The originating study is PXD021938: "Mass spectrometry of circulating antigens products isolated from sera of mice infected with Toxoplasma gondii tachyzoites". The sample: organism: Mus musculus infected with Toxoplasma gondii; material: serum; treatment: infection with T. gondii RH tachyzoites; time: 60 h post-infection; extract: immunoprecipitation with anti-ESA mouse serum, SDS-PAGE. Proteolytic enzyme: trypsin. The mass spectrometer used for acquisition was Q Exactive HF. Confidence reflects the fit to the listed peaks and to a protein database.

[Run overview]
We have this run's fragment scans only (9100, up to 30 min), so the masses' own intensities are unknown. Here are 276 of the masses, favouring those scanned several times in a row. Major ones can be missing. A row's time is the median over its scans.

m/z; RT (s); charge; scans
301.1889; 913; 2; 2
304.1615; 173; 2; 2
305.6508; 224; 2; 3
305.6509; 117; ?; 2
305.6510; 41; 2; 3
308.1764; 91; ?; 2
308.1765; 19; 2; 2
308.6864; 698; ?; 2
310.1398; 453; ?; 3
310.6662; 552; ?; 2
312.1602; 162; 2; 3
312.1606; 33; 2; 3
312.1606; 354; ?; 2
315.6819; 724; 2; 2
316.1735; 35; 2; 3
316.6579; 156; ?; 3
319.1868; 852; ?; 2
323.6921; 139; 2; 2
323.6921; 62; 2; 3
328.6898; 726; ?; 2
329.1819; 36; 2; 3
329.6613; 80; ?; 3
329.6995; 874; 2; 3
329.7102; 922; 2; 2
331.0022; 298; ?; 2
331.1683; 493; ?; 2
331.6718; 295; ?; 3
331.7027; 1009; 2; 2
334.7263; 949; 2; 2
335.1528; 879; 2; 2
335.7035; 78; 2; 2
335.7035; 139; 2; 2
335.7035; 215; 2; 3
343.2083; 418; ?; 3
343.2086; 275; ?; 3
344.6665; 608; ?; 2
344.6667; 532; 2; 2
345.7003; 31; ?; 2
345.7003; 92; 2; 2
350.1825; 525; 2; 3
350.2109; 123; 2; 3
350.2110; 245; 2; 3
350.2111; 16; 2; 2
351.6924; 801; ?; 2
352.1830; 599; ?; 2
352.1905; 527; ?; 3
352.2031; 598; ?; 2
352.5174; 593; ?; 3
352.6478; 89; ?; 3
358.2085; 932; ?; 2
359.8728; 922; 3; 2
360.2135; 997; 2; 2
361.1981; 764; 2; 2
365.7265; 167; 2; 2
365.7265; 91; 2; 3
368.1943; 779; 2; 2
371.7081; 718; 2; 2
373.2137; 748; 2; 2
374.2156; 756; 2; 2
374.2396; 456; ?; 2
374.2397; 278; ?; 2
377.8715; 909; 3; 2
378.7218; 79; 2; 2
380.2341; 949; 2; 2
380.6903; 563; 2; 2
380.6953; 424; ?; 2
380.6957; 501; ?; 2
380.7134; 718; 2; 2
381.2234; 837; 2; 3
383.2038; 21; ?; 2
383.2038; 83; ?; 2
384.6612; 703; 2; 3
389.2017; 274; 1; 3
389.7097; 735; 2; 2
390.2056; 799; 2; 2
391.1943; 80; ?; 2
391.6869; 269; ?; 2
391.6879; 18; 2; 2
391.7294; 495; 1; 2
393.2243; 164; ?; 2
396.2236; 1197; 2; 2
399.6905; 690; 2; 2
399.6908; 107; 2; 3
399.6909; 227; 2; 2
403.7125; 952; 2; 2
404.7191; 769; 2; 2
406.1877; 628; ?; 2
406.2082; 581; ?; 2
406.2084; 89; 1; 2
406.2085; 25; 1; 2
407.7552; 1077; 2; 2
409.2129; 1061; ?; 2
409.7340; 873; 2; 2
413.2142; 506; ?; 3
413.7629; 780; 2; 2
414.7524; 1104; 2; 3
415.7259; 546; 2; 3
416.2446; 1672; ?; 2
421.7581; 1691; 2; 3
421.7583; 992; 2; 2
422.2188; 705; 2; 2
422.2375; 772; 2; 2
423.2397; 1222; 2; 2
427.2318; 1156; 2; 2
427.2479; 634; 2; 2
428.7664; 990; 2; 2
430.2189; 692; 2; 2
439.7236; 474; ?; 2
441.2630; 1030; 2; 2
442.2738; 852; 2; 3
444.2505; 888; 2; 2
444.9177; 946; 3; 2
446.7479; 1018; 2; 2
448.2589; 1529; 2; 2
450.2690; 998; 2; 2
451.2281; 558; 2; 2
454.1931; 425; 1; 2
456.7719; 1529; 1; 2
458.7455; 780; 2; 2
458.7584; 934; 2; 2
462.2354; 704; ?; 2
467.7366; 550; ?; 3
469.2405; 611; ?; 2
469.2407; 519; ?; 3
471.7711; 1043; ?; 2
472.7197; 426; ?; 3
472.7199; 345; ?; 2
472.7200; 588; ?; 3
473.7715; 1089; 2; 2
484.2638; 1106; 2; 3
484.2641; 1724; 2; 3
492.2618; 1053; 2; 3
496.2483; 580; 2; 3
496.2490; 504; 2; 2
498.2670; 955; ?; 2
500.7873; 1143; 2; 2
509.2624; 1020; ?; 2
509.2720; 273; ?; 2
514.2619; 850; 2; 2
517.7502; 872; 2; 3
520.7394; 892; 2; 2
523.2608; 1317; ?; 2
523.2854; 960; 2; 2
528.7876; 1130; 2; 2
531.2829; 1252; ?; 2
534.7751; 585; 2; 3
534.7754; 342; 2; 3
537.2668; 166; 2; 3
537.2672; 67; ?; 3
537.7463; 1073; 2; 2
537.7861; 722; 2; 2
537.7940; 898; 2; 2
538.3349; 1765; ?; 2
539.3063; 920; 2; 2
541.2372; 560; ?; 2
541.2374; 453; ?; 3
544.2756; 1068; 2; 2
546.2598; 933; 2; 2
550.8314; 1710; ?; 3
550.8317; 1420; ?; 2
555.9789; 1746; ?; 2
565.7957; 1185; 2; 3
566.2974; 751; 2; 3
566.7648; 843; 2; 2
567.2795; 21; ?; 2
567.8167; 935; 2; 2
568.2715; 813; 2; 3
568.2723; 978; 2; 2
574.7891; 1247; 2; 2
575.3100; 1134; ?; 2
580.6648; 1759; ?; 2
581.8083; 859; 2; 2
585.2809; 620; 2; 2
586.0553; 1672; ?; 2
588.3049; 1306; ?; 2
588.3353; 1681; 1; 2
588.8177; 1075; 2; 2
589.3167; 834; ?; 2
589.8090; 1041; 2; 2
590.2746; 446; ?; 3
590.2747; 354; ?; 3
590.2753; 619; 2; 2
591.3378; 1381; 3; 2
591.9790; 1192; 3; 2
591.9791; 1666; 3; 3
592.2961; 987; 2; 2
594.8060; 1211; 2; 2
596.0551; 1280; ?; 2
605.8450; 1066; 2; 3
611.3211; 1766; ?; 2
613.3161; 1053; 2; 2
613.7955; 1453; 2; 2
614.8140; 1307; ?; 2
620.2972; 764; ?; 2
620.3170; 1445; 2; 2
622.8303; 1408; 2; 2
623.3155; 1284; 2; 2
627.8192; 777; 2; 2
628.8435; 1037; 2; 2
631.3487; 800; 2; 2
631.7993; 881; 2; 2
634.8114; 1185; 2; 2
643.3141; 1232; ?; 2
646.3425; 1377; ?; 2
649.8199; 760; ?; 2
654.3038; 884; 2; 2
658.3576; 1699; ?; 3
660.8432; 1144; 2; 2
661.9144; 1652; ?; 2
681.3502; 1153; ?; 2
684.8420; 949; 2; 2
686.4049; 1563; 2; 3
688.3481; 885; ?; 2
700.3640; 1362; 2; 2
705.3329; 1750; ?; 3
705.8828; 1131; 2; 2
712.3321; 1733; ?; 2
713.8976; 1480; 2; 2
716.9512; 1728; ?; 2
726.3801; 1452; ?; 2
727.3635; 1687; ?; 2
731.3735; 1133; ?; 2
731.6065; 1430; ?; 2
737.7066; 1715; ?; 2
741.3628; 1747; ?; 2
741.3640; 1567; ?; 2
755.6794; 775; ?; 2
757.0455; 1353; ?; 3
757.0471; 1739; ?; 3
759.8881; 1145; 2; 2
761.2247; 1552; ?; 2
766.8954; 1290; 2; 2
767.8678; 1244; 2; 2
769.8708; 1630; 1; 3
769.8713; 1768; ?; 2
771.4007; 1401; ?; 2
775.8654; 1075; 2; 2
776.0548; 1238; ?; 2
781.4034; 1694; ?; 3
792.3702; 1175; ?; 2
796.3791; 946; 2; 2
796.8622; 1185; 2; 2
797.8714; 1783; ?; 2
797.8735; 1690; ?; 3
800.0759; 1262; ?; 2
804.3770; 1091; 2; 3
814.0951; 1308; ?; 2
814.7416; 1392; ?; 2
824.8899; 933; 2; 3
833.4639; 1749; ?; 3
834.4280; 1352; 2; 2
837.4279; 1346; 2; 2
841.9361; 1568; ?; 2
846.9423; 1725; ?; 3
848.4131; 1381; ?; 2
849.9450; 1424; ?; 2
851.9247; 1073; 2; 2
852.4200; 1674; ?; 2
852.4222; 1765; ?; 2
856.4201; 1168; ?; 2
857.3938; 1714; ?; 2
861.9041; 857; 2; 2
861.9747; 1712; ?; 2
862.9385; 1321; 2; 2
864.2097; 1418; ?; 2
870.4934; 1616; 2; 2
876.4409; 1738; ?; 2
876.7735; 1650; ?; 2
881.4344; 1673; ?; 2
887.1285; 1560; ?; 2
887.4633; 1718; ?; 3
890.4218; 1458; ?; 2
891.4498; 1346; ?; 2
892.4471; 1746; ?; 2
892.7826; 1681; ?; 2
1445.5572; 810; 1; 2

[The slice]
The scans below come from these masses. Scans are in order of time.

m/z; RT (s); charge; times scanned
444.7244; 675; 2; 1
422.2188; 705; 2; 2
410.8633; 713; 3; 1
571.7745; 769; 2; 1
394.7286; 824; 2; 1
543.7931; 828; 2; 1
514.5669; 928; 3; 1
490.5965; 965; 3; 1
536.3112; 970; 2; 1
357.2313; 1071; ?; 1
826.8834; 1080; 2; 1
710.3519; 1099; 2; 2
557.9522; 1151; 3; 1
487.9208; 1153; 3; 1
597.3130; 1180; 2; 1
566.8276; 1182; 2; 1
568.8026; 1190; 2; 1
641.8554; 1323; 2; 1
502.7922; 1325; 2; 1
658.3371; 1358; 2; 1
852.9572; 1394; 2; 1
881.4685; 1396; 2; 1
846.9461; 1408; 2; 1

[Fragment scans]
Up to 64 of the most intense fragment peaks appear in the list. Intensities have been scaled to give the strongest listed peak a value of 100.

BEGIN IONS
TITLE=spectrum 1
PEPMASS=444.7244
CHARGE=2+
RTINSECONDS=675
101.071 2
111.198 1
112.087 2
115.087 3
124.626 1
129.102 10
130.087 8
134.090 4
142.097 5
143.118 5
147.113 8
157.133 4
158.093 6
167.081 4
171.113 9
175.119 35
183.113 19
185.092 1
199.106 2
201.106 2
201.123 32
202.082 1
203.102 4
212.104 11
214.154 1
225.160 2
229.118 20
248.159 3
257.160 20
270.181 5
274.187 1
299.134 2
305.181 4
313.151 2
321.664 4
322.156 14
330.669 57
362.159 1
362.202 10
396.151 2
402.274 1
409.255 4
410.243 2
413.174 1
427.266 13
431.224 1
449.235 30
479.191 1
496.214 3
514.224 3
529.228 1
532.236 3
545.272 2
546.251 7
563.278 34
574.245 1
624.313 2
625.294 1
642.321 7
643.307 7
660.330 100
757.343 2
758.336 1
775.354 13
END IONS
Ion assignments: 129.102 is y1-18 | 130.087 is y1-17 | 147.113 is y1 | 201.123 is a2 | 202.082 is internal-NS | 212.104 is internal-PN | 229.118 is b2 | 248.159 is y2 | 299.134 is internal-PNS | 305.181 is y3 | 321.664 is y7-18(2+) | 322.156 is y7-17(2+) | 330.669 is y7(2+) | 362.202 is y4 | 431.224 is y5-18 | 449.235 is y5 | 514.224 is internal-PNSGGT | 545.272 is y6-18 | 546.251 is y6-17 | 563.278 is y6 | 642.321 is y7-18 | 643.307 is y7-17 | 660.330 is y7 | 757.343 is y8-18 | 758.336 is y8-17 | 775.354 is y8
Proposed sequence: IDPNSGGTK
Probability correct: 0.99

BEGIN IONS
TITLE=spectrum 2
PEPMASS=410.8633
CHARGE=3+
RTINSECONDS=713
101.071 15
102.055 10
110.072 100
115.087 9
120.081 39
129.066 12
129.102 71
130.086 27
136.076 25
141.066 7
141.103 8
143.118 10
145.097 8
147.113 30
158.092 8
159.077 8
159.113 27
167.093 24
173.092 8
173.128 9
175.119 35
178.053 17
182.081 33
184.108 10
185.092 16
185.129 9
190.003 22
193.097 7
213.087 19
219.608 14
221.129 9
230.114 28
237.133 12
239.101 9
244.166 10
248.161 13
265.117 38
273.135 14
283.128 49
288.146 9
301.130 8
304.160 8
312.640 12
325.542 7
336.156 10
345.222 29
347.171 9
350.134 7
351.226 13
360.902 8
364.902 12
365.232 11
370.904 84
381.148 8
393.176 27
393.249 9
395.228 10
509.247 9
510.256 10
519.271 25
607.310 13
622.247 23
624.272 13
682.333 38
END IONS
Ion assignments: 110.072 is imm. H | 120.081 is imm. F | 129.102 is y1-18 | 130.086 is y1-17 | 147.113 is y1 | 219.608 is b3(2+) | 248.161 is y2 | 304.160 is y5(2+) | 312.640 is b5(2+) | 395.228 is y3 | 509.247 is b4 | 510.256 is y4 | 607.310 is y5 | 624.272 is b5
Proposed sequence: DKH[Carbamidomethyl]ADPDFTK
Probability correct: 0.45
Other candidates: D[Carbamidomethyl]KHADPDFTK [0.15]; [Carbamidomethyl]-DKHADPDFTK [0.10]
These differ only in where the modification sits.

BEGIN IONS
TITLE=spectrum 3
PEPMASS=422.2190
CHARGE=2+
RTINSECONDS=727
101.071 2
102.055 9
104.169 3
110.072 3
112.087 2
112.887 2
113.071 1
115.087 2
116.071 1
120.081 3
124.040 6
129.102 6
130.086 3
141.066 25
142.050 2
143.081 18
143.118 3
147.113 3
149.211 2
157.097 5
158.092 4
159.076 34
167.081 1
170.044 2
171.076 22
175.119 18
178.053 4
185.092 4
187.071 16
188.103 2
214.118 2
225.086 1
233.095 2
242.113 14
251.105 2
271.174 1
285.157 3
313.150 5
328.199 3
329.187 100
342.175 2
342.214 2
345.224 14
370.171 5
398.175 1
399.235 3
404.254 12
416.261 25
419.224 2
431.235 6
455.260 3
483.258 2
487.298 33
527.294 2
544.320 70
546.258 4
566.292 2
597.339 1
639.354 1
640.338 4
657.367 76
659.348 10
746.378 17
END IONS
Ion assignments: 102.055 is imm. E | 112.087 is imm. R-17 | 115.087 is internal-AA-28 | 143.081 is internal-AA | 158.092 is y1-17 | 159.076 is a2 | 171.076 is internal-P[Oxidation]G | 175.119 is y1 | 187.071 is b2 | 242.113 is internal-P[Oxidation]GA | 271.174 is y2-17 | 313.150 is internal-P[Oxidation]GAA | 328.199 is y3-17 | 329.187 is y7(2+) | 345.224 is y3 | 370.171 is internal-P[Oxidation]GAAG | 399.235 is y4-17 | 416.261 is y4 | 483.258 is internal-P[Oxidation]GAAGI | 487.298 is y5 | 527.294 is y6-17 | 544.320 is y6 | 640.338 is y7-17 | 657.367 is y7
Proposed sequence: GEP[Oxidation]GAAGIR
Probability correct: 0.90

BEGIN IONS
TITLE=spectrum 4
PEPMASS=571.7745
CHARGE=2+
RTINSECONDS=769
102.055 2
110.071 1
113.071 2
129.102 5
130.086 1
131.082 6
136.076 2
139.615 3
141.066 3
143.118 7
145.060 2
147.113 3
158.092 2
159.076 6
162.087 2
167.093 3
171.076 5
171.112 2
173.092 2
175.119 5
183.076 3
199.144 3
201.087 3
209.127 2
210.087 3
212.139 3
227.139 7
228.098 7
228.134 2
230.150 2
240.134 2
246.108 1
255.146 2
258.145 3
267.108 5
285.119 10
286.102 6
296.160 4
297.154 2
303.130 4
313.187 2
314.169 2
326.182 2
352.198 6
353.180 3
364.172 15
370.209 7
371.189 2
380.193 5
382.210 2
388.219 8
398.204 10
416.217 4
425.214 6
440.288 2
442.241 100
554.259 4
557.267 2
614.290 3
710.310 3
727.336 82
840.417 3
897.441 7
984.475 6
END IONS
Ion assignments: 131.082 is a2 | 141.066 is b2-18 | 143.118 is internal-GL-28 | 145.060 is internal-SG | 158.092 is y1-17 | 159.076 is b2 | 171.076 is internal-P[Oxidation]G | 171.112 is internal-GL | 175.119 is y1 | 199.144 is internal-LP[Oxidation]-28 | 227.139 is internal-LP[Oxidation] | 228.098 is b3-18 | 240.134 is internal-SGL-18 | 246.108 is b3 | 255.146 is y2-17 | 258.145 is internal-SGL | 285.119 is b4-18 | 286.102 is internal-P[Oxidation]GD | 303.130 is b4 | 364.172 is y7(2+) | 371.189 is internal-SGLP[Oxidation] | 388.219 is a5 | 398.204 is b5-18 | 416.217 is b5 | 425.214 is y4-17 | 442.241 is y4 | 557.267 is y5 | 614.290 is y6 | 710.310 is y7-17 | 727.336 is y7 | 840.417 is y8 | 897.441 is y9 | 984.475 is y10
Proposed sequence: GTSGLP[Oxidation]GDP[Oxidation]GPR
Probability correct: 0.75

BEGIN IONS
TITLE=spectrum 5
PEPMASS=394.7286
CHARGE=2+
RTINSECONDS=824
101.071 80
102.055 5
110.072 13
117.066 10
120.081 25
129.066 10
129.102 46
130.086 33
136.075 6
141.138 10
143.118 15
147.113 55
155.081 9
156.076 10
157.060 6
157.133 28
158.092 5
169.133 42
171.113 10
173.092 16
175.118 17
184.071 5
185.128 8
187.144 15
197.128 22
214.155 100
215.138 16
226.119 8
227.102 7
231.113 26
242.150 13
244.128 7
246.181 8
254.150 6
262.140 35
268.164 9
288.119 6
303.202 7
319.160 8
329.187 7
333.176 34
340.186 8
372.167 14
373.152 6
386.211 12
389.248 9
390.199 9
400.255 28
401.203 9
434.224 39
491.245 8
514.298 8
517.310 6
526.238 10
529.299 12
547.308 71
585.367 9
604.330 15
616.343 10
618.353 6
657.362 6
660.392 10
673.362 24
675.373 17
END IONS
Ion assignments: 101.071 is a1 | 129.066 is b1 | 129.102 is y1-18 | 130.086 is y1-17 | 147.113 is y1 | 155.081 is internal-TA-18 | 173.092 is internal-TA | 187.144 is internal-LT-28 | 197.128 is internal-LT-18 | 214.155 is a2 | 215.138 is internal-LT | 242.150 is b2 | 244.128 is y2-18 | 262.140 is y2 | 288.119 is internal-TAD | 333.176 is y3 | 386.211 is prec-17(2+) | 401.203 is internal-LTAD | 434.224 is y4 | 529.299 is y5-18 | 547.308 is y5 | 660.392 is y6
Proposed sequence: [Carbamidomethyl]-AILTADK
Probability correct: 0.75

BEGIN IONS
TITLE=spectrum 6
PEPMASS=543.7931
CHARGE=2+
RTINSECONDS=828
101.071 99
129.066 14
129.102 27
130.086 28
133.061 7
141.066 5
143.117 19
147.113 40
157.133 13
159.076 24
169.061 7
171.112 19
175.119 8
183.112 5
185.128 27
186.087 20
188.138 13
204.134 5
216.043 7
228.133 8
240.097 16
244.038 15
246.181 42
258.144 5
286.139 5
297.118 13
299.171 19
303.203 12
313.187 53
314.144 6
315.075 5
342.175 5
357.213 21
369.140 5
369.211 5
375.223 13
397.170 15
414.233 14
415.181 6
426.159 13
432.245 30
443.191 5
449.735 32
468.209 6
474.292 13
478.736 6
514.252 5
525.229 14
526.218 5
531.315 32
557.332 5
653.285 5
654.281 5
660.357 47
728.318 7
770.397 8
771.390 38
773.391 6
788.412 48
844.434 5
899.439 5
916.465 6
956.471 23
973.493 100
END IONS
Ion assignments: 101.071 is imm. Q | 129.102 is y1-18 | 130.086 is y1-17 | 143.117 is a2 | 147.113 is y1 | 171.112 is b2 | 186.087 is internal-GQ | 246.181 is y2 | 258.144 is internal-E[Carbamidomethyl]V-28 | 286.139 is internal-E[Carbamidomethyl]V | 299.171 is b3 | 314.144 is internal-GQQ | 357.213 is y3-18 | 375.223 is y3 | 397.170 is internal-E[Carbamidomethyl]VE-18 | 415.181 is internal-E[Carbamidomethyl]VE | 443.191 is internal-QQE[Carbamidomethyl] | 449.735 is y7-18(2+) | 474.292 is y4 | 478.736 is y8-17(2+) | 514.252 is internal-E[Carbamidomethyl]VEV | 660.357 is y5 | 770.397 is y6-18 | 771.390 is y6-17 | 788.412 is y6 | 899.439 is y7-17 | 916.465 is y7 | 956.471 is y8-17 | 973.493 is y8
Proposed sequence: IGQQE[Carbamidomethyl]VEVK
Probability correct: 0.40
Other candidates: IGQQEVE[Carbamidomethyl]VK [0.35]
These differ only in where the modification sits.

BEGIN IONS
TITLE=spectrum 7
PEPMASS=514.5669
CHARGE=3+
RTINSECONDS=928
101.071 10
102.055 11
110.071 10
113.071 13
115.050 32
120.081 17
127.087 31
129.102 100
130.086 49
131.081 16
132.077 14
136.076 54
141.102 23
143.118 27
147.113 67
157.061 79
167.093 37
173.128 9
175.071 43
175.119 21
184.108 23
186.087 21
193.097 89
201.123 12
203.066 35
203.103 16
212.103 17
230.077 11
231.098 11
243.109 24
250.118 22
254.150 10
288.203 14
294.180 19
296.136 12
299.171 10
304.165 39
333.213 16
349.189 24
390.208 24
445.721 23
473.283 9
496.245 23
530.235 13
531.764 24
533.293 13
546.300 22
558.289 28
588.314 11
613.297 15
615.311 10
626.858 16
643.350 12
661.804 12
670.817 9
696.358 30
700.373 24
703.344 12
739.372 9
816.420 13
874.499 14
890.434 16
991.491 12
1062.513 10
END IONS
Ion assignments: 102.055 is imm. E | 110.071 is imm. H | 129.102 is y1-18 | 130.086 is y1-17 | 136.076 is imm. Y | 147.113 is y1 | 175.071 is a2 | 203.066 is b2 | 333.213 is y3 | 445.721 is y7(2+) | 496.245 is y8(2+) | 530.235 is internal-YATH[Carbamidomethyl] | 531.764 is y9(2+) | 533.293 is y5 | 613.297 is y10(2+) | 661.804 is y11-17(2+) | 696.358 is y6 | 890.434 is y7 | 991.491 is y8 | 1062.513 is y9
Proposed sequence: SDNYATH[Carbamidomethyl]YAESVK
Probability correct: 0.90

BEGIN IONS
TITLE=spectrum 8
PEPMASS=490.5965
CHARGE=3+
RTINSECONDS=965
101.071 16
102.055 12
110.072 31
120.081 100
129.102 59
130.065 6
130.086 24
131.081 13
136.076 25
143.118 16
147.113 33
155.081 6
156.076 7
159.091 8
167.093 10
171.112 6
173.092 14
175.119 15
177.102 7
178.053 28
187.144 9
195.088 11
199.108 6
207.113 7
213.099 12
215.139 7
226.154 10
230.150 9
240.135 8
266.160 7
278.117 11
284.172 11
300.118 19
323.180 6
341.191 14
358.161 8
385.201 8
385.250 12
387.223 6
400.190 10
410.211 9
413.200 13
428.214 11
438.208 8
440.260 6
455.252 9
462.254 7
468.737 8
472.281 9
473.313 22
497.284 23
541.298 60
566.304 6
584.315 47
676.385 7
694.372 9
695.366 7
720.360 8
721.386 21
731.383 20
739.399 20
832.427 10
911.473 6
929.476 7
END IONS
Ion assignments: 110.072 is imm. H | 120.081 is imm. F | 129.102 is y1-18 | 130.086 is y1-17 | 147.113 is y1 | 167.093 is internal-GH-28 | 171.112 is internal-PT-28 | 195.088 is internal-GH | 199.108 is internal-PT | 226.154 is b2 | 266.160 is y2-18 | 284.172 is y2 | 300.118 is internal-PSD | 323.180 is y3-18 | 341.191 is y3 | 413.200 is internal-PSDL | 428.214 is b4 | 440.260 is y4 | 497.284 is y5 | 541.298 is b5 | 566.304 is y6-18 | 584.315 is y6 | 721.386 is b7-18 | 731.383 is y7 | 739.399 is b7 | 832.427 is y8 | 911.473 is y9-18 | 929.476 is y9
Proposed sequence: KPSDLPTFSGVGHK
Probability correct: 0.99

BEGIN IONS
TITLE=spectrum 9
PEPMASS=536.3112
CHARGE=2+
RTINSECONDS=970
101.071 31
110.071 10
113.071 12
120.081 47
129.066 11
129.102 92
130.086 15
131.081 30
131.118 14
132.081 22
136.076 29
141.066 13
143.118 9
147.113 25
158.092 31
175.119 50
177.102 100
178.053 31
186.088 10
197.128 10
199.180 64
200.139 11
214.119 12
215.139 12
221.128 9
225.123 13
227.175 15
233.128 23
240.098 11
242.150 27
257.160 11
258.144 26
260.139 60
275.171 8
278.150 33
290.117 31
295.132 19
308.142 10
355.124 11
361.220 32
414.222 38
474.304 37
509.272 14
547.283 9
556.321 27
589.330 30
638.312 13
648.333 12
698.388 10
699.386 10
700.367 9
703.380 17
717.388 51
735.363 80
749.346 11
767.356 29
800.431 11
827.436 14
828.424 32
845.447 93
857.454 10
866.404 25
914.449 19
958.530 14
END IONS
Ion assignments: 101.071 is imm. Q | 158.092 is y1-17 | 175.119 is y1 | 199.180 is a2 | 227.175 is b2 | 257.160 is y2-17 | 361.220 is y3 | 414.222 is y7-18(2+) | 474.304 is y4 | 589.330 is y5 | 700.367 is y6-17 | 717.388 is y6 | 827.436 is y7-18 | 828.424 is y7-17 | 845.447 is y7 | 958.530 is y8
Proposed sequence: IIQQDISVR
Probability correct: 0.99

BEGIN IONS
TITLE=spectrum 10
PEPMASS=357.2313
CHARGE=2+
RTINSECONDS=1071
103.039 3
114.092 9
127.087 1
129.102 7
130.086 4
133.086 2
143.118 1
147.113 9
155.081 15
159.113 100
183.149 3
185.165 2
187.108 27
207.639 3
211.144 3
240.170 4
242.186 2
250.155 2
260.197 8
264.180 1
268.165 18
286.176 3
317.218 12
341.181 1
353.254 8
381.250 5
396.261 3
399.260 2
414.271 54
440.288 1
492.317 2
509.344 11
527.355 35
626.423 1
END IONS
Ion assignments: 127.087 is internal-PG-28 | 129.102 is y1-18 | 130.086 is y1-17 | 147.113 is y1 | 155.081 is internal-PG | 159.113 is a2 | 183.149 is internal-LP-28 | 187.108 is b2 | 207.639 is y4(2+) | 211.144 is internal-LP | 242.186 is y2-18 | 260.197 is y2 | 264.180 is y5(2+) | 268.165 is internal-LPG | 317.218 is y3 | 381.250 is internal-LPGL | 396.261 is y4-18 | 414.271 is y4 | 527.355 is y5 | 626.423 is y6
Proposed sequence: SVLPGLK
Probability correct: 0.99

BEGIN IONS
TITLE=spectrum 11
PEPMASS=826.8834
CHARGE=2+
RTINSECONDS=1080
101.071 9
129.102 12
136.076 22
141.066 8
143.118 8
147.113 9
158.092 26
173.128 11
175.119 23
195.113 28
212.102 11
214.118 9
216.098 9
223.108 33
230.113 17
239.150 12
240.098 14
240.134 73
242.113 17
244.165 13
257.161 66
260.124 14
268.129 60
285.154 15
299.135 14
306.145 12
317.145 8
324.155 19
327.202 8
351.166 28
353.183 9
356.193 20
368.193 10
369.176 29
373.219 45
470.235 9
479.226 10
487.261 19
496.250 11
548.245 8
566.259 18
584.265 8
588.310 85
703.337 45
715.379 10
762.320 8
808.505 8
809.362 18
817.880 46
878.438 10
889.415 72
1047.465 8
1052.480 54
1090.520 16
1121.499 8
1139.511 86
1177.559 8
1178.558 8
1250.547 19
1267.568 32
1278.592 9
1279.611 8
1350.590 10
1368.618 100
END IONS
Ion assignments: 101.071 is imm. Q | 136.076 is imm. Y | 158.092 is a1 | 175.119 is y1 | 212.102 is internal-NP | 216.098 is internal-QS | 230.113 is internal-TQ | 257.161 is a2 | 268.129 is b2-17 | 285.154 is b2 | 299.135 is internal-TQS-18 | 317.145 is internal-TQS | 356.193 is y3-17 | 368.193 is b3-18 | 369.176 is b3-17 | 373.219 is y3 | 470.235 is y4-17 | 487.261 is y4 | 496.250 is b4-18 | 584.265 is b5-17 | 588.310 is y5 | 703.337 is y6 | 817.880 is prec-18(2+) | 889.415 is y7 | 1052.480 is y8 | 1121.499 is y9-18 | 1139.511 is y9 | 1250.547 is y10-17 | 1267.568 is y10 | 1368.618 is y11
Proposed sequence: [Carbamidomethyl]-QVTQSYWDTNPTR
Probability correct: 0.45

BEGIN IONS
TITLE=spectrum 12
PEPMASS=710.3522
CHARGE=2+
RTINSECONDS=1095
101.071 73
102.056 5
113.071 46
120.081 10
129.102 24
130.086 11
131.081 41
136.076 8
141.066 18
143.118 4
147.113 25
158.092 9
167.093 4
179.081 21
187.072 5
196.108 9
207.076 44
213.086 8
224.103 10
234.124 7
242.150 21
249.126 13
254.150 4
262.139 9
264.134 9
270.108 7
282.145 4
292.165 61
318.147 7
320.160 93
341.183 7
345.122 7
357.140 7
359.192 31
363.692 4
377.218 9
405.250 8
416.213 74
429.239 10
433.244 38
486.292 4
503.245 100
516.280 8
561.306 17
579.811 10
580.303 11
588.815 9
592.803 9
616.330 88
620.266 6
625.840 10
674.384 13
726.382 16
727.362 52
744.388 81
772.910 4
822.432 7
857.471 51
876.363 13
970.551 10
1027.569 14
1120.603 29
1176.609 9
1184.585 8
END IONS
Ion assignments: 101.071 is imm. Q | 129.102 is y1-18 | 130.086 is y1-17 | 147.113 is y1 | 213.086 is internal-PD | 242.150 is internal-LQ | 262.139 is y2 | 270.108 is internal-GPD | 318.147 is internal-M[Oxidation]GL | 341.183 is y3-18 | 357.140 is internal-SGPD | 359.192 is y3 | 363.692 is y7-18(2+) | 416.213 is y4 | 429.239 is y8(2+) | 503.245 is y5 | 616.330 is y6 | 726.382 is y7-18 | 727.362 is y7-17 | 744.388 is y7 | 857.471 is y8 | 970.551 is y9 | 1027.569 is y10
Proposed sequence: NMM[Oxidation]GLLQLSGPDK
Probability correct: 0.80
Other candidates: NM[Oxidation]MGLLQLSGPDK [0.15]
These differ only in where the modification sits.

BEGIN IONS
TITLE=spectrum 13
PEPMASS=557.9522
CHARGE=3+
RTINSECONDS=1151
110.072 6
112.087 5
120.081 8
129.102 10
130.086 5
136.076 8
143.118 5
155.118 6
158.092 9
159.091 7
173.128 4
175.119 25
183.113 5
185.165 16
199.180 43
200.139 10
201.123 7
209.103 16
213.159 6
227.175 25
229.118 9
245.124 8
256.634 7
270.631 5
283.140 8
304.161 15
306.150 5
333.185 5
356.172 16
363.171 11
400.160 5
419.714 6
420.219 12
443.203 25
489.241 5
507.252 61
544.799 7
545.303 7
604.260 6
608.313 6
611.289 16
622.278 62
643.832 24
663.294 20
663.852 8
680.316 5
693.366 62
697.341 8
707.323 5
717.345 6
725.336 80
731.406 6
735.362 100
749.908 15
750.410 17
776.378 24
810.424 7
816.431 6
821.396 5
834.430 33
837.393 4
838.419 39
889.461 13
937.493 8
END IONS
Ion assignments: 110.072 is imm. H | 112.087 is imm. R-17 | 120.081 is imm. F | 158.092 is y1-17 | 175.119 is y1 | 185.165 is internal-IV-28 | 201.123 is internal-ID-28 | 209.103 is b2 | 213.159 is internal-IV | 229.118 is internal-ID | 245.124 is y2-17 | 270.631 is b5(2+) | 283.140 is internal-PAN | 306.150 is b6(2+) | 333.185 is y3 | 356.172 is b3 | 363.171 is b7(2+) | 419.714 is b8(2+) | 420.219 is y4 | 443.203 is b4 | 489.241 is y5-18 | 507.252 is y5 | 611.289 is b6 | 622.278 is y6 | 697.341 is b14-17(2+) | 707.323 is b7-18 | 717.345 is y7-18 | 725.336 is b7 | 735.362 is y7 | 810.424 is a8 | 821.396 is b8-17 | 834.430 is y8 | 838.419 is b8 | 937.493 is b9
Proposed sequence: AHFSPANIVIDSSASR
Probability correct: 0.99

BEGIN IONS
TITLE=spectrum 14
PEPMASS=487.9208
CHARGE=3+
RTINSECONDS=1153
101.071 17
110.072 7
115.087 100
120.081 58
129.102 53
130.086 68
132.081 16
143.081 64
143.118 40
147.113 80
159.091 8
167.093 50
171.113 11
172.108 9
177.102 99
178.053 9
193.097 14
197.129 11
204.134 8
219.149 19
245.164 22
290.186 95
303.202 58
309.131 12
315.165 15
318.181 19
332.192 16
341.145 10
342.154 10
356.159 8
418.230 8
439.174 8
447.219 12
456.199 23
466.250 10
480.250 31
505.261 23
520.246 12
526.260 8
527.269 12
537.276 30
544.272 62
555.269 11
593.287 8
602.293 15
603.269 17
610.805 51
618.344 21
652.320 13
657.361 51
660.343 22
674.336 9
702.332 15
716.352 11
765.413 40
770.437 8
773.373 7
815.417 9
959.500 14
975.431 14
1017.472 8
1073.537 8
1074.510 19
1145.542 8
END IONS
Ion assignments: 110.072 is imm. H | 115.087 is a2 | 120.081 is imm. F | 129.102 is y1-18 | 130.086 is y1-17 | 143.081 is b2 | 143.118 is internal-AV-28 | 147.113 is y1 | 171.113 is internal-AV | 303.202 is y3 | 309.131 is internal-NH[Carbamidomethyl] | 318.181 is internal-AVF | 342.154 is internal-H[Carbamidomethyl]F | 418.230 is y4 | 456.199 is internal-FNH[Carbamidomethyl] | 480.250 is y8(2+) | 505.261 is y5 | 537.276 is y9(2+) | 555.269 is internal-VFNH[Carbamidomethyl] | 602.293 is y10-17(2+) | 603.269 is internal-FNH[Carbamidomethyl]F | 610.805 is y10(2+) | 618.344 is y6 | 660.343 is y11(2+) | 765.413 is y7 | 959.500 is y8 | 1073.537 is y9
Proposed sequence: AAVFNH[Carbamidomethyl]FISDGVK
Probability correct: 0.90

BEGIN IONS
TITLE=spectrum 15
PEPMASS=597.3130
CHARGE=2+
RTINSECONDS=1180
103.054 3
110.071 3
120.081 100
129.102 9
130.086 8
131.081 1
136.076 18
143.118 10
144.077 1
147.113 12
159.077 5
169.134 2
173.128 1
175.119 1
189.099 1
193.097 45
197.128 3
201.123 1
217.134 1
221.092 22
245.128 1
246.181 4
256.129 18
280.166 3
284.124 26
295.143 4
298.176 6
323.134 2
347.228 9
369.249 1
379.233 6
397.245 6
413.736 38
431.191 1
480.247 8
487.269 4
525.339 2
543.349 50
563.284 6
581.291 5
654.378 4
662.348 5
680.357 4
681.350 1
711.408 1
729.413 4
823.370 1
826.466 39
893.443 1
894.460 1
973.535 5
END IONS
Ion assignments: 120.081 is imm. F | 129.102 is y1-18 | 130.086 is y1-17 | 136.076 is imm. Y | 147.113 is y1 | 169.134 is internal-PV-28 | 173.128 is internal-VT-28 | 193.097 is a2 | 197.128 is internal-PV | 201.123 is internal-VT | 217.134 is internal-FP-28 | 221.092 is b2 | 245.128 is internal-FP | 246.181 is y2 | 256.129 is internal-PE[Carbamidomethyl]-28 | 280.166 is internal-PVT-18 | 284.124 is internal-PE[Carbamidomethyl] | 298.176 is internal-PVT | 347.228 is y3 | 397.245 is internal-PVTV | 413.736 is y7(2+) | 431.191 is internal-FPE[Carbamidomethyl] | 480.247 is internal-PE[Carbamidomethyl]PV | 487.269 is y8(2+) | 525.339 is y5-18 | 543.349 is y5 | 581.291 is internal-PE[Carbamidomethyl]PVT | 680.357 is internal-PE[Carbamidomethyl]PVTV | 711.408 is y6-18 | 729.413 is y6 | 826.466 is y7 | 973.535 is y8
Proposed sequence: GYFPE[Carbamidomethyl]PVTVK
Probability correct: 0.90

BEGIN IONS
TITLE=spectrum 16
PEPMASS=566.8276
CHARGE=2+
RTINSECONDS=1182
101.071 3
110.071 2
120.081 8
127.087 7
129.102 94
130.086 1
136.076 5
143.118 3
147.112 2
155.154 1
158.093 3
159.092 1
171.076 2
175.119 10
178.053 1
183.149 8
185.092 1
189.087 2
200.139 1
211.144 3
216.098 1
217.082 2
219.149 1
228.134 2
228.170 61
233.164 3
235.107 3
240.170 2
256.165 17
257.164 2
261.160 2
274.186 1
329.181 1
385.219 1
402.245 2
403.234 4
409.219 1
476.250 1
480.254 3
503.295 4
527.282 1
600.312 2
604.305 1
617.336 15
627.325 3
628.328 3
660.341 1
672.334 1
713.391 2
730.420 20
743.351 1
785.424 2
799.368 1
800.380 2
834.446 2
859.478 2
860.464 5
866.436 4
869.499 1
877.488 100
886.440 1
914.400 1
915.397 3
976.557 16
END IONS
Ion assignments: 101.071 is imm. Q | 120.081 is imm. F | 129.102 is a1 | 158.093 is y1-17 | 175.119 is y1 | 200.139 is internal-LN-28 | 216.098 is internal-NT | 228.134 is internal-LN | 228.170 is a2 | 233.164 is internal-FL-28 | 256.165 is b2 | 257.164 is y2-17 | 261.160 is internal-FL | 274.186 is y2 | 329.181 is internal-LNT | 385.219 is b3-18 | 402.245 is y3 | 403.234 is b3 | 476.250 is internal-FLNT | 503.295 is y4 | 600.312 is y5-17 | 617.336 is y5 | 713.391 is b6-18 | 730.420 is y6 | 860.464 is y7-17 | 877.488 is y7 | 976.557 is y8
Proposed sequence: [Carbamidomethyl]-VVFLNTQVR
Probability correct: 0.85

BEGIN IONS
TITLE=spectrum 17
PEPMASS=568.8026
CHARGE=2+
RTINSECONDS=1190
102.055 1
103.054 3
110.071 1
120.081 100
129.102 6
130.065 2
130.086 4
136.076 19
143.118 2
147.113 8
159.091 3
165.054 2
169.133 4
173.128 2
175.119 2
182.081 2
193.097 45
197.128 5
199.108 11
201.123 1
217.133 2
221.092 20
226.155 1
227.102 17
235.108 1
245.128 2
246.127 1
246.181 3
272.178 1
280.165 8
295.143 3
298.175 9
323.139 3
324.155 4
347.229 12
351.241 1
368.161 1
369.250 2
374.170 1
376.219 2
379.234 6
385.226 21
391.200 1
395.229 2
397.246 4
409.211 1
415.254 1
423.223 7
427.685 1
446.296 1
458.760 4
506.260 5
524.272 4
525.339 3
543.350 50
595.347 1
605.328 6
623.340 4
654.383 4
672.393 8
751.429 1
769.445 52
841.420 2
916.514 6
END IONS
Relative to scan 15, the neutral mass is about 57.02 Da lighter. The peaks in common include that scan's b2, y1, y2, y3 and y5. Shifted by that mass, divided by the ion's charge: scan 15's y6 to 672.393, y7 to 769.445, y7(2+) to 385.226, y8 to 916.514, y8(2+) to 458.760.
Ion assignments: 102.055 is imm. E | 120.081 is imm. F | 129.102 is y1-18 | 130.086 is y1-17 | 136.076 is imm. Y | 147.113 is y1 | 169.133 is internal-PV-28 | 173.128 is internal-VT-28 | 193.097 is a2 | 197.128 is internal-PV | 199.108 is internal-PE-28 | 201.123 is internal-VT | 217.133 is internal-FP-28 | 221.092 is b2 | 227.102 is internal-PE | 245.128 is internal-FP | 246.181 is y2 | 272.178 is y5(2+) | 280.165 is internal-PVT-18 | 298.175 is internal-PVT | 324.155 is internal-PEP | 347.229 is y3 | 368.161 is b3 | 374.170 is internal-FPE | 376.219 is y7-18(2+) | 385.226 is y7(2+) | 397.246 is internal-PVTV | 423.223 is internal-PEPV | 446.296 is y4 | 458.760 is y8(2+) | 524.272 is internal-PEPVT | 525.339 is y5-18 | 543.350 is y5 | 623.340 is internal-PEPVTV | 654.383 is y6-18 | 672.393 is y6 | 751.429 is y7-18 | 769.445 is y7 | 916.514 is y8
Proposed sequence: GYFPEPVTVK
Probability correct: 0.99

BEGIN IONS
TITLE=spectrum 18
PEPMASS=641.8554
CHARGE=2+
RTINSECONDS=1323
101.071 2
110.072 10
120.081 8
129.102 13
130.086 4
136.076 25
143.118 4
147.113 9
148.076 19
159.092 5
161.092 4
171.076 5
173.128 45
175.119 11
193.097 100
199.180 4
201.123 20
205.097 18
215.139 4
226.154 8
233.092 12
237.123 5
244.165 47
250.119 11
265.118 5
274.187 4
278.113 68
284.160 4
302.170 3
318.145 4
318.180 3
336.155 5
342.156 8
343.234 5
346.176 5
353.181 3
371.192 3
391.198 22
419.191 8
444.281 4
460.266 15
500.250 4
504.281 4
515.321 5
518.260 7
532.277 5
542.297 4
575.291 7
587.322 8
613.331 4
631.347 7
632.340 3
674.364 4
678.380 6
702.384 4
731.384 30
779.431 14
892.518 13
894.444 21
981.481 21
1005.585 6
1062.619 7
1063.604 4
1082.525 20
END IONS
Ion assignments: 129.102 is y1-18 | 130.086 is y1-17 | 136.076 is imm. Y | 147.113 is y1 | 173.128 is internal-TV-28 | 193.097 is a1 | 201.123 is internal-TV | 215.139 is internal-LT | 226.154 is y2-18 | 237.123 is internal-TY-28 | 244.165 is y2 | 250.119 is a2 | 265.118 is internal-TY | 278.113 is b2 | 318.145 is internal-TYA-18 | 336.155 is internal-TYA | 343.234 is y3 | 391.198 is b3 | 444.281 is y4 | 504.281 is b4 | 515.321 is y5 | 587.322 is b5-18 | 678.380 is y6 | 779.431 is y7 | 892.518 is y8 | 1062.619 is y10
Proposed sequence: [Carbamidomethyl]-YGLLTYATVPK
Probability correct: 0.85

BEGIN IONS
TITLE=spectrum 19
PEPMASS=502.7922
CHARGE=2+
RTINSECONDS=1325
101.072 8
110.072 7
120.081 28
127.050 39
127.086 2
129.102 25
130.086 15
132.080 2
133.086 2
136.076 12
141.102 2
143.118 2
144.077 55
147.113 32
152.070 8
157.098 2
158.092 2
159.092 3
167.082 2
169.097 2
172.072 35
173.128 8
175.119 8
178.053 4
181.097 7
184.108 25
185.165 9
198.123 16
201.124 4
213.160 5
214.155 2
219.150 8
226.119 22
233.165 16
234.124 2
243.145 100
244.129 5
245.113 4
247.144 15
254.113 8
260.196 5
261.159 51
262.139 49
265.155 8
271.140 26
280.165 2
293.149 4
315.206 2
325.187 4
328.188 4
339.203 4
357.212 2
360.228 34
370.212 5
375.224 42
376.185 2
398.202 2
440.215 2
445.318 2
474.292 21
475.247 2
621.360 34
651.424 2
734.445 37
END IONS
Ion assignments: 120.081 is imm. F | 129.102 is y1-18 | 130.086 is y1-17 | 144.077 is a1 | 147.113 is y1 | 172.072 is b1 | 185.165 is internal-VI-28 | 213.160 is internal-VI | 219.150 is internal-FV-28 | 233.165 is internal-IF-28 | 243.145 is a2 | 244.129 is y2-18 | 245.113 is y2-17 | 247.144 is internal-FV | 254.113 is b2-17 | 261.159 is internal-IF | 262.139 is y2 | 271.140 is b2 | 328.188 is internal-VID | 357.212 is y3-18 | 360.228 is internal-VIF | 375.224 is y3 | 474.292 is y4 | 621.360 is y5 | 734.445 is y6
Proposed sequence: [Carbamidomethyl]-NVIFVIDK
Probability correct: 0.90

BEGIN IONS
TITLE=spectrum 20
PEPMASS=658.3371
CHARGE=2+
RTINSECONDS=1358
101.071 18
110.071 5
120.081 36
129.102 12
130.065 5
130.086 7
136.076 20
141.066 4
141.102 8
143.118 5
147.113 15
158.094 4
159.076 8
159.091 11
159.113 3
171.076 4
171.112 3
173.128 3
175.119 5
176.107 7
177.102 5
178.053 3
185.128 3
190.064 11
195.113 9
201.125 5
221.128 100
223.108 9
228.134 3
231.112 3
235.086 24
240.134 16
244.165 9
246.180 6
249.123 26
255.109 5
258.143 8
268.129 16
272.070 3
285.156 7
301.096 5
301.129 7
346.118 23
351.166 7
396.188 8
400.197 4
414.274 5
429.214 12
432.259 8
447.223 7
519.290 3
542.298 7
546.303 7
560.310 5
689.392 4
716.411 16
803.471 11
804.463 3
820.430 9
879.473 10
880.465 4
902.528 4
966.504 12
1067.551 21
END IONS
Ion assignments: 120.081 is imm. F | 129.102 is y1-18 | 130.086 is y1-17 | 136.076 is imm. Y | 143.118 is internal-GI-28 | 147.113 is y1 | 159.091 is imm. W | 171.112 is internal-GI | 221.128 is a2 | 228.134 is internal-IN | 231.112 is b2-18 | 246.180 is y2 | 249.123 is b2 | 285.156 is internal-GIN | 301.129 is internal-NW | 400.197 is internal-NWV | 432.259 is y3 | 546.303 is y4 | 716.411 is y6 | 879.473 is y7 | 966.504 is y8 | 1067.551 is y9
Proposed sequence: TFTSYGINWVK
Probability correct: 0.99

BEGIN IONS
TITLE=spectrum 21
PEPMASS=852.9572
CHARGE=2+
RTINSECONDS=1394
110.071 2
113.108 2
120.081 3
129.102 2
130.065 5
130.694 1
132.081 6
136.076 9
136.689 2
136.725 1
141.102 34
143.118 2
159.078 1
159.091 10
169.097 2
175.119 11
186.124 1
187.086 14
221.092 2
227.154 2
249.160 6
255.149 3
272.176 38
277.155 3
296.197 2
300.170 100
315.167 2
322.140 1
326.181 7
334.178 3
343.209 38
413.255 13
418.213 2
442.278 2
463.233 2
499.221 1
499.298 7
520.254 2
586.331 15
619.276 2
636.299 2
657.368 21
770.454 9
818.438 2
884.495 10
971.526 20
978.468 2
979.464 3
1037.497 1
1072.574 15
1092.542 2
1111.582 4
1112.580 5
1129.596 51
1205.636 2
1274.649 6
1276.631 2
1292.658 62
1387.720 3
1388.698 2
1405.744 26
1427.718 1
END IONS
Ion assignments: 136.076 is imm. Y | 141.102 is internal-PA-28 | 159.078 is internal-GT | 159.091 is imm. W | 169.097 is internal-PA | 175.119 is y1 | 221.092 is internal-YG | 249.160 is internal-IY-28 | 272.176 is a2 | 277.155 is internal-IY | 300.170 is b2 | 315.167 is internal-SNL | 322.140 is internal-YGT | 326.181 is y3-17 | 334.178 is internal-IYG | 343.209 is y3 | 413.255 is b3 | 442.278 is y4 | 463.233 is internal-WIY | 499.298 is y5 | 520.254 is internal-WIYG | 586.331 is y6 | 657.368 is y7 | 770.454 is y8 | 884.495 is y9 | 971.526 is y10 | 1072.574 is y11 | 1111.582 is y12-18 | 1112.580 is y12-17 | 1129.596 is y12 | 1274.649 is y13-18 | 1292.658 is y13 | 1405.744 is y14
Proposed sequence: LWIYGTSNLASGVPAR
Probability correct: 0.99

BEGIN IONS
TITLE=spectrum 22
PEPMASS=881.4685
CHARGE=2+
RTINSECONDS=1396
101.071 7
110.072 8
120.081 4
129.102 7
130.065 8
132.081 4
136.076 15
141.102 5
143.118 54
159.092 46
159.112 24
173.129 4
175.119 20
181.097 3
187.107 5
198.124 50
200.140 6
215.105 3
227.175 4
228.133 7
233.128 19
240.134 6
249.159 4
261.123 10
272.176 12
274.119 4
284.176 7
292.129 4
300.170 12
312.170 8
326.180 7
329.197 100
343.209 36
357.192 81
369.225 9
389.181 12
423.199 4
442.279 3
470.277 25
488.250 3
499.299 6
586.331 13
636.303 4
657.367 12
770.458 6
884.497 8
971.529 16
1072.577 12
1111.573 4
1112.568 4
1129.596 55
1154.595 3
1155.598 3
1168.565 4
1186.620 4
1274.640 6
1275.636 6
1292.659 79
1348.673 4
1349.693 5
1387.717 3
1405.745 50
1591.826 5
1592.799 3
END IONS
Against scan 21, the neutral mass is about 57.02 Da heavier. The peaks in common include that scan's y7, y8, y9, y10, y11, y12, y13 and y14. Shifted by that mass: that scan's b2 to 357.192, b3 to 470.277.
Ion assignments: 136.076 is imm. Y | 143.118 is a1 | 159.092 is imm. W | 175.119 is y1 | 200.140 is internal-NL-28 | 228.133 is internal-NL | 272.176 is internal-WI-28 | 300.170 is internal-WI | 326.180 is y3-17 | 329.197 is a2 | 343.209 is y3 | 357.192 is b2 | 442.279 is y4 | 470.277 is b3 | 499.299 is y5 | 586.331 is y6 | 657.367 is y7 | 770.458 is y8 | 884.497 is y9 | 971.529 is y10 | 1072.577 is y11 | 1112.568 is y12-17 | 1129.596 is y12 | 1274.640 is y13-18 | 1275.636 is y13-17 | 1292.659 is y13 | 1405.745 is y14 | 1591.826 is y15
Proposed sequence: [Carbamidomethyl]-LWIYGTSNLASGVPAR
Probability correct: 0.85

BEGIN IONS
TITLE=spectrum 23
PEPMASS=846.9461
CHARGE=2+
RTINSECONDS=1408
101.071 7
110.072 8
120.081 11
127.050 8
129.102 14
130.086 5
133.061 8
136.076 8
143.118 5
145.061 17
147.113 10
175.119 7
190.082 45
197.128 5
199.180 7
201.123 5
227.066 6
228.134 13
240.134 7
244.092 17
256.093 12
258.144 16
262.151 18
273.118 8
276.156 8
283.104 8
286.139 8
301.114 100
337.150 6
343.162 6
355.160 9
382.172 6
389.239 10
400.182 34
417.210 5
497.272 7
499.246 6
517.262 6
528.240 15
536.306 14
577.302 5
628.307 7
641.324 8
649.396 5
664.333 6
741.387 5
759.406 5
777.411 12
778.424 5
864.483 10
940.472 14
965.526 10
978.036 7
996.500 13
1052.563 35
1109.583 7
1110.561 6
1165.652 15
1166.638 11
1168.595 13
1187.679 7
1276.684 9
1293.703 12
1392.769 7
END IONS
Ion assignments: 101.071 is imm. Q | 120.081 is imm. F | 129.102 is y1-18 | 130.086 is y1-17 | 145.061 is a1 | 147.113 is y1 | 201.123 is internal-IS | 228.134 is internal-QV | 258.144 is y2-18 | 273.118 is a2 | 276.156 is y2 | 283.104 is b2-18 | 301.114 is b2 | 382.172 is b3-18 | 389.239 is y3 | 400.182 is b3 | 528.240 is b4 | 536.306 is y4 | 641.324 is b5 | 649.396 is y5 | 864.483 is y8 | 965.526 is y9 | 1052.563 is y10 | 1165.652 is y11 | 1276.684 is y12-17 | 1293.703 is y12 | 1392.769 is y13
Proposed sequence: [Carbamidomethyl]-DQVQISTGSALFIEK
Probability correct: 0.45
Other candidates: D[Carbamidomethyl]QVQISTGSALFIEK [0.25]
These differ only in where the modification sits.

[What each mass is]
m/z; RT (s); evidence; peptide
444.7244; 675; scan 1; IDPNSGGTK
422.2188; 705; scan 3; GEP[Oxidation]GAAGIR
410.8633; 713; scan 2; DKH[Carbamidomethyl]ADPDFTK (only a guess)
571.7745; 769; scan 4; GTSGLP[Oxidation]GDP[Oxidation]GPR (uncertain)
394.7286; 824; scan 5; [Carbamidomethyl]-AILTADK (uncertain)
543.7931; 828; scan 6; IGQQE[Carbamidomethyl]VEVK (only a guess)
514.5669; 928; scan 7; SDNYATH[Carbamidomethyl]YAESVK
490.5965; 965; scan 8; KPSDLPTFSGVGHK
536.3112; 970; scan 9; IIQQDISVR
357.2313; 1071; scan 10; SVLPGLK
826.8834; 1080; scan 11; [Carbamidomethyl]-QVTQSYWDTNPTR (only a guess)
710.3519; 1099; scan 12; NMM[Oxidation]GLLQLSGPDK (site uncertain)
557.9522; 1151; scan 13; AHFSPANIVIDSSASR
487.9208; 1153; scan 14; AAVFNH[Carbamidomethyl]FISDGVK
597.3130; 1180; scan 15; GYFPE[Carbamidomethyl]PVTVK
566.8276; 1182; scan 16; [Carbamidomethyl]-VVFLNTQVR
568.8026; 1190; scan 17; GYFPEPVTVK
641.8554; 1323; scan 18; [Carbamidomethyl]-YGLLTYATVPK
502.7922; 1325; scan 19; [Carbamidomethyl]-NVIFVIDK
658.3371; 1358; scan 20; TFTSYGINWVK
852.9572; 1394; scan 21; LWIYGTSNLASGVPAR
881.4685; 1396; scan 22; [Carbamidomethyl]-LWIYGTSNLASGVPAR
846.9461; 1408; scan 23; [Carbamidomethyl]-DQVQISTGSALFIEK (only a guess)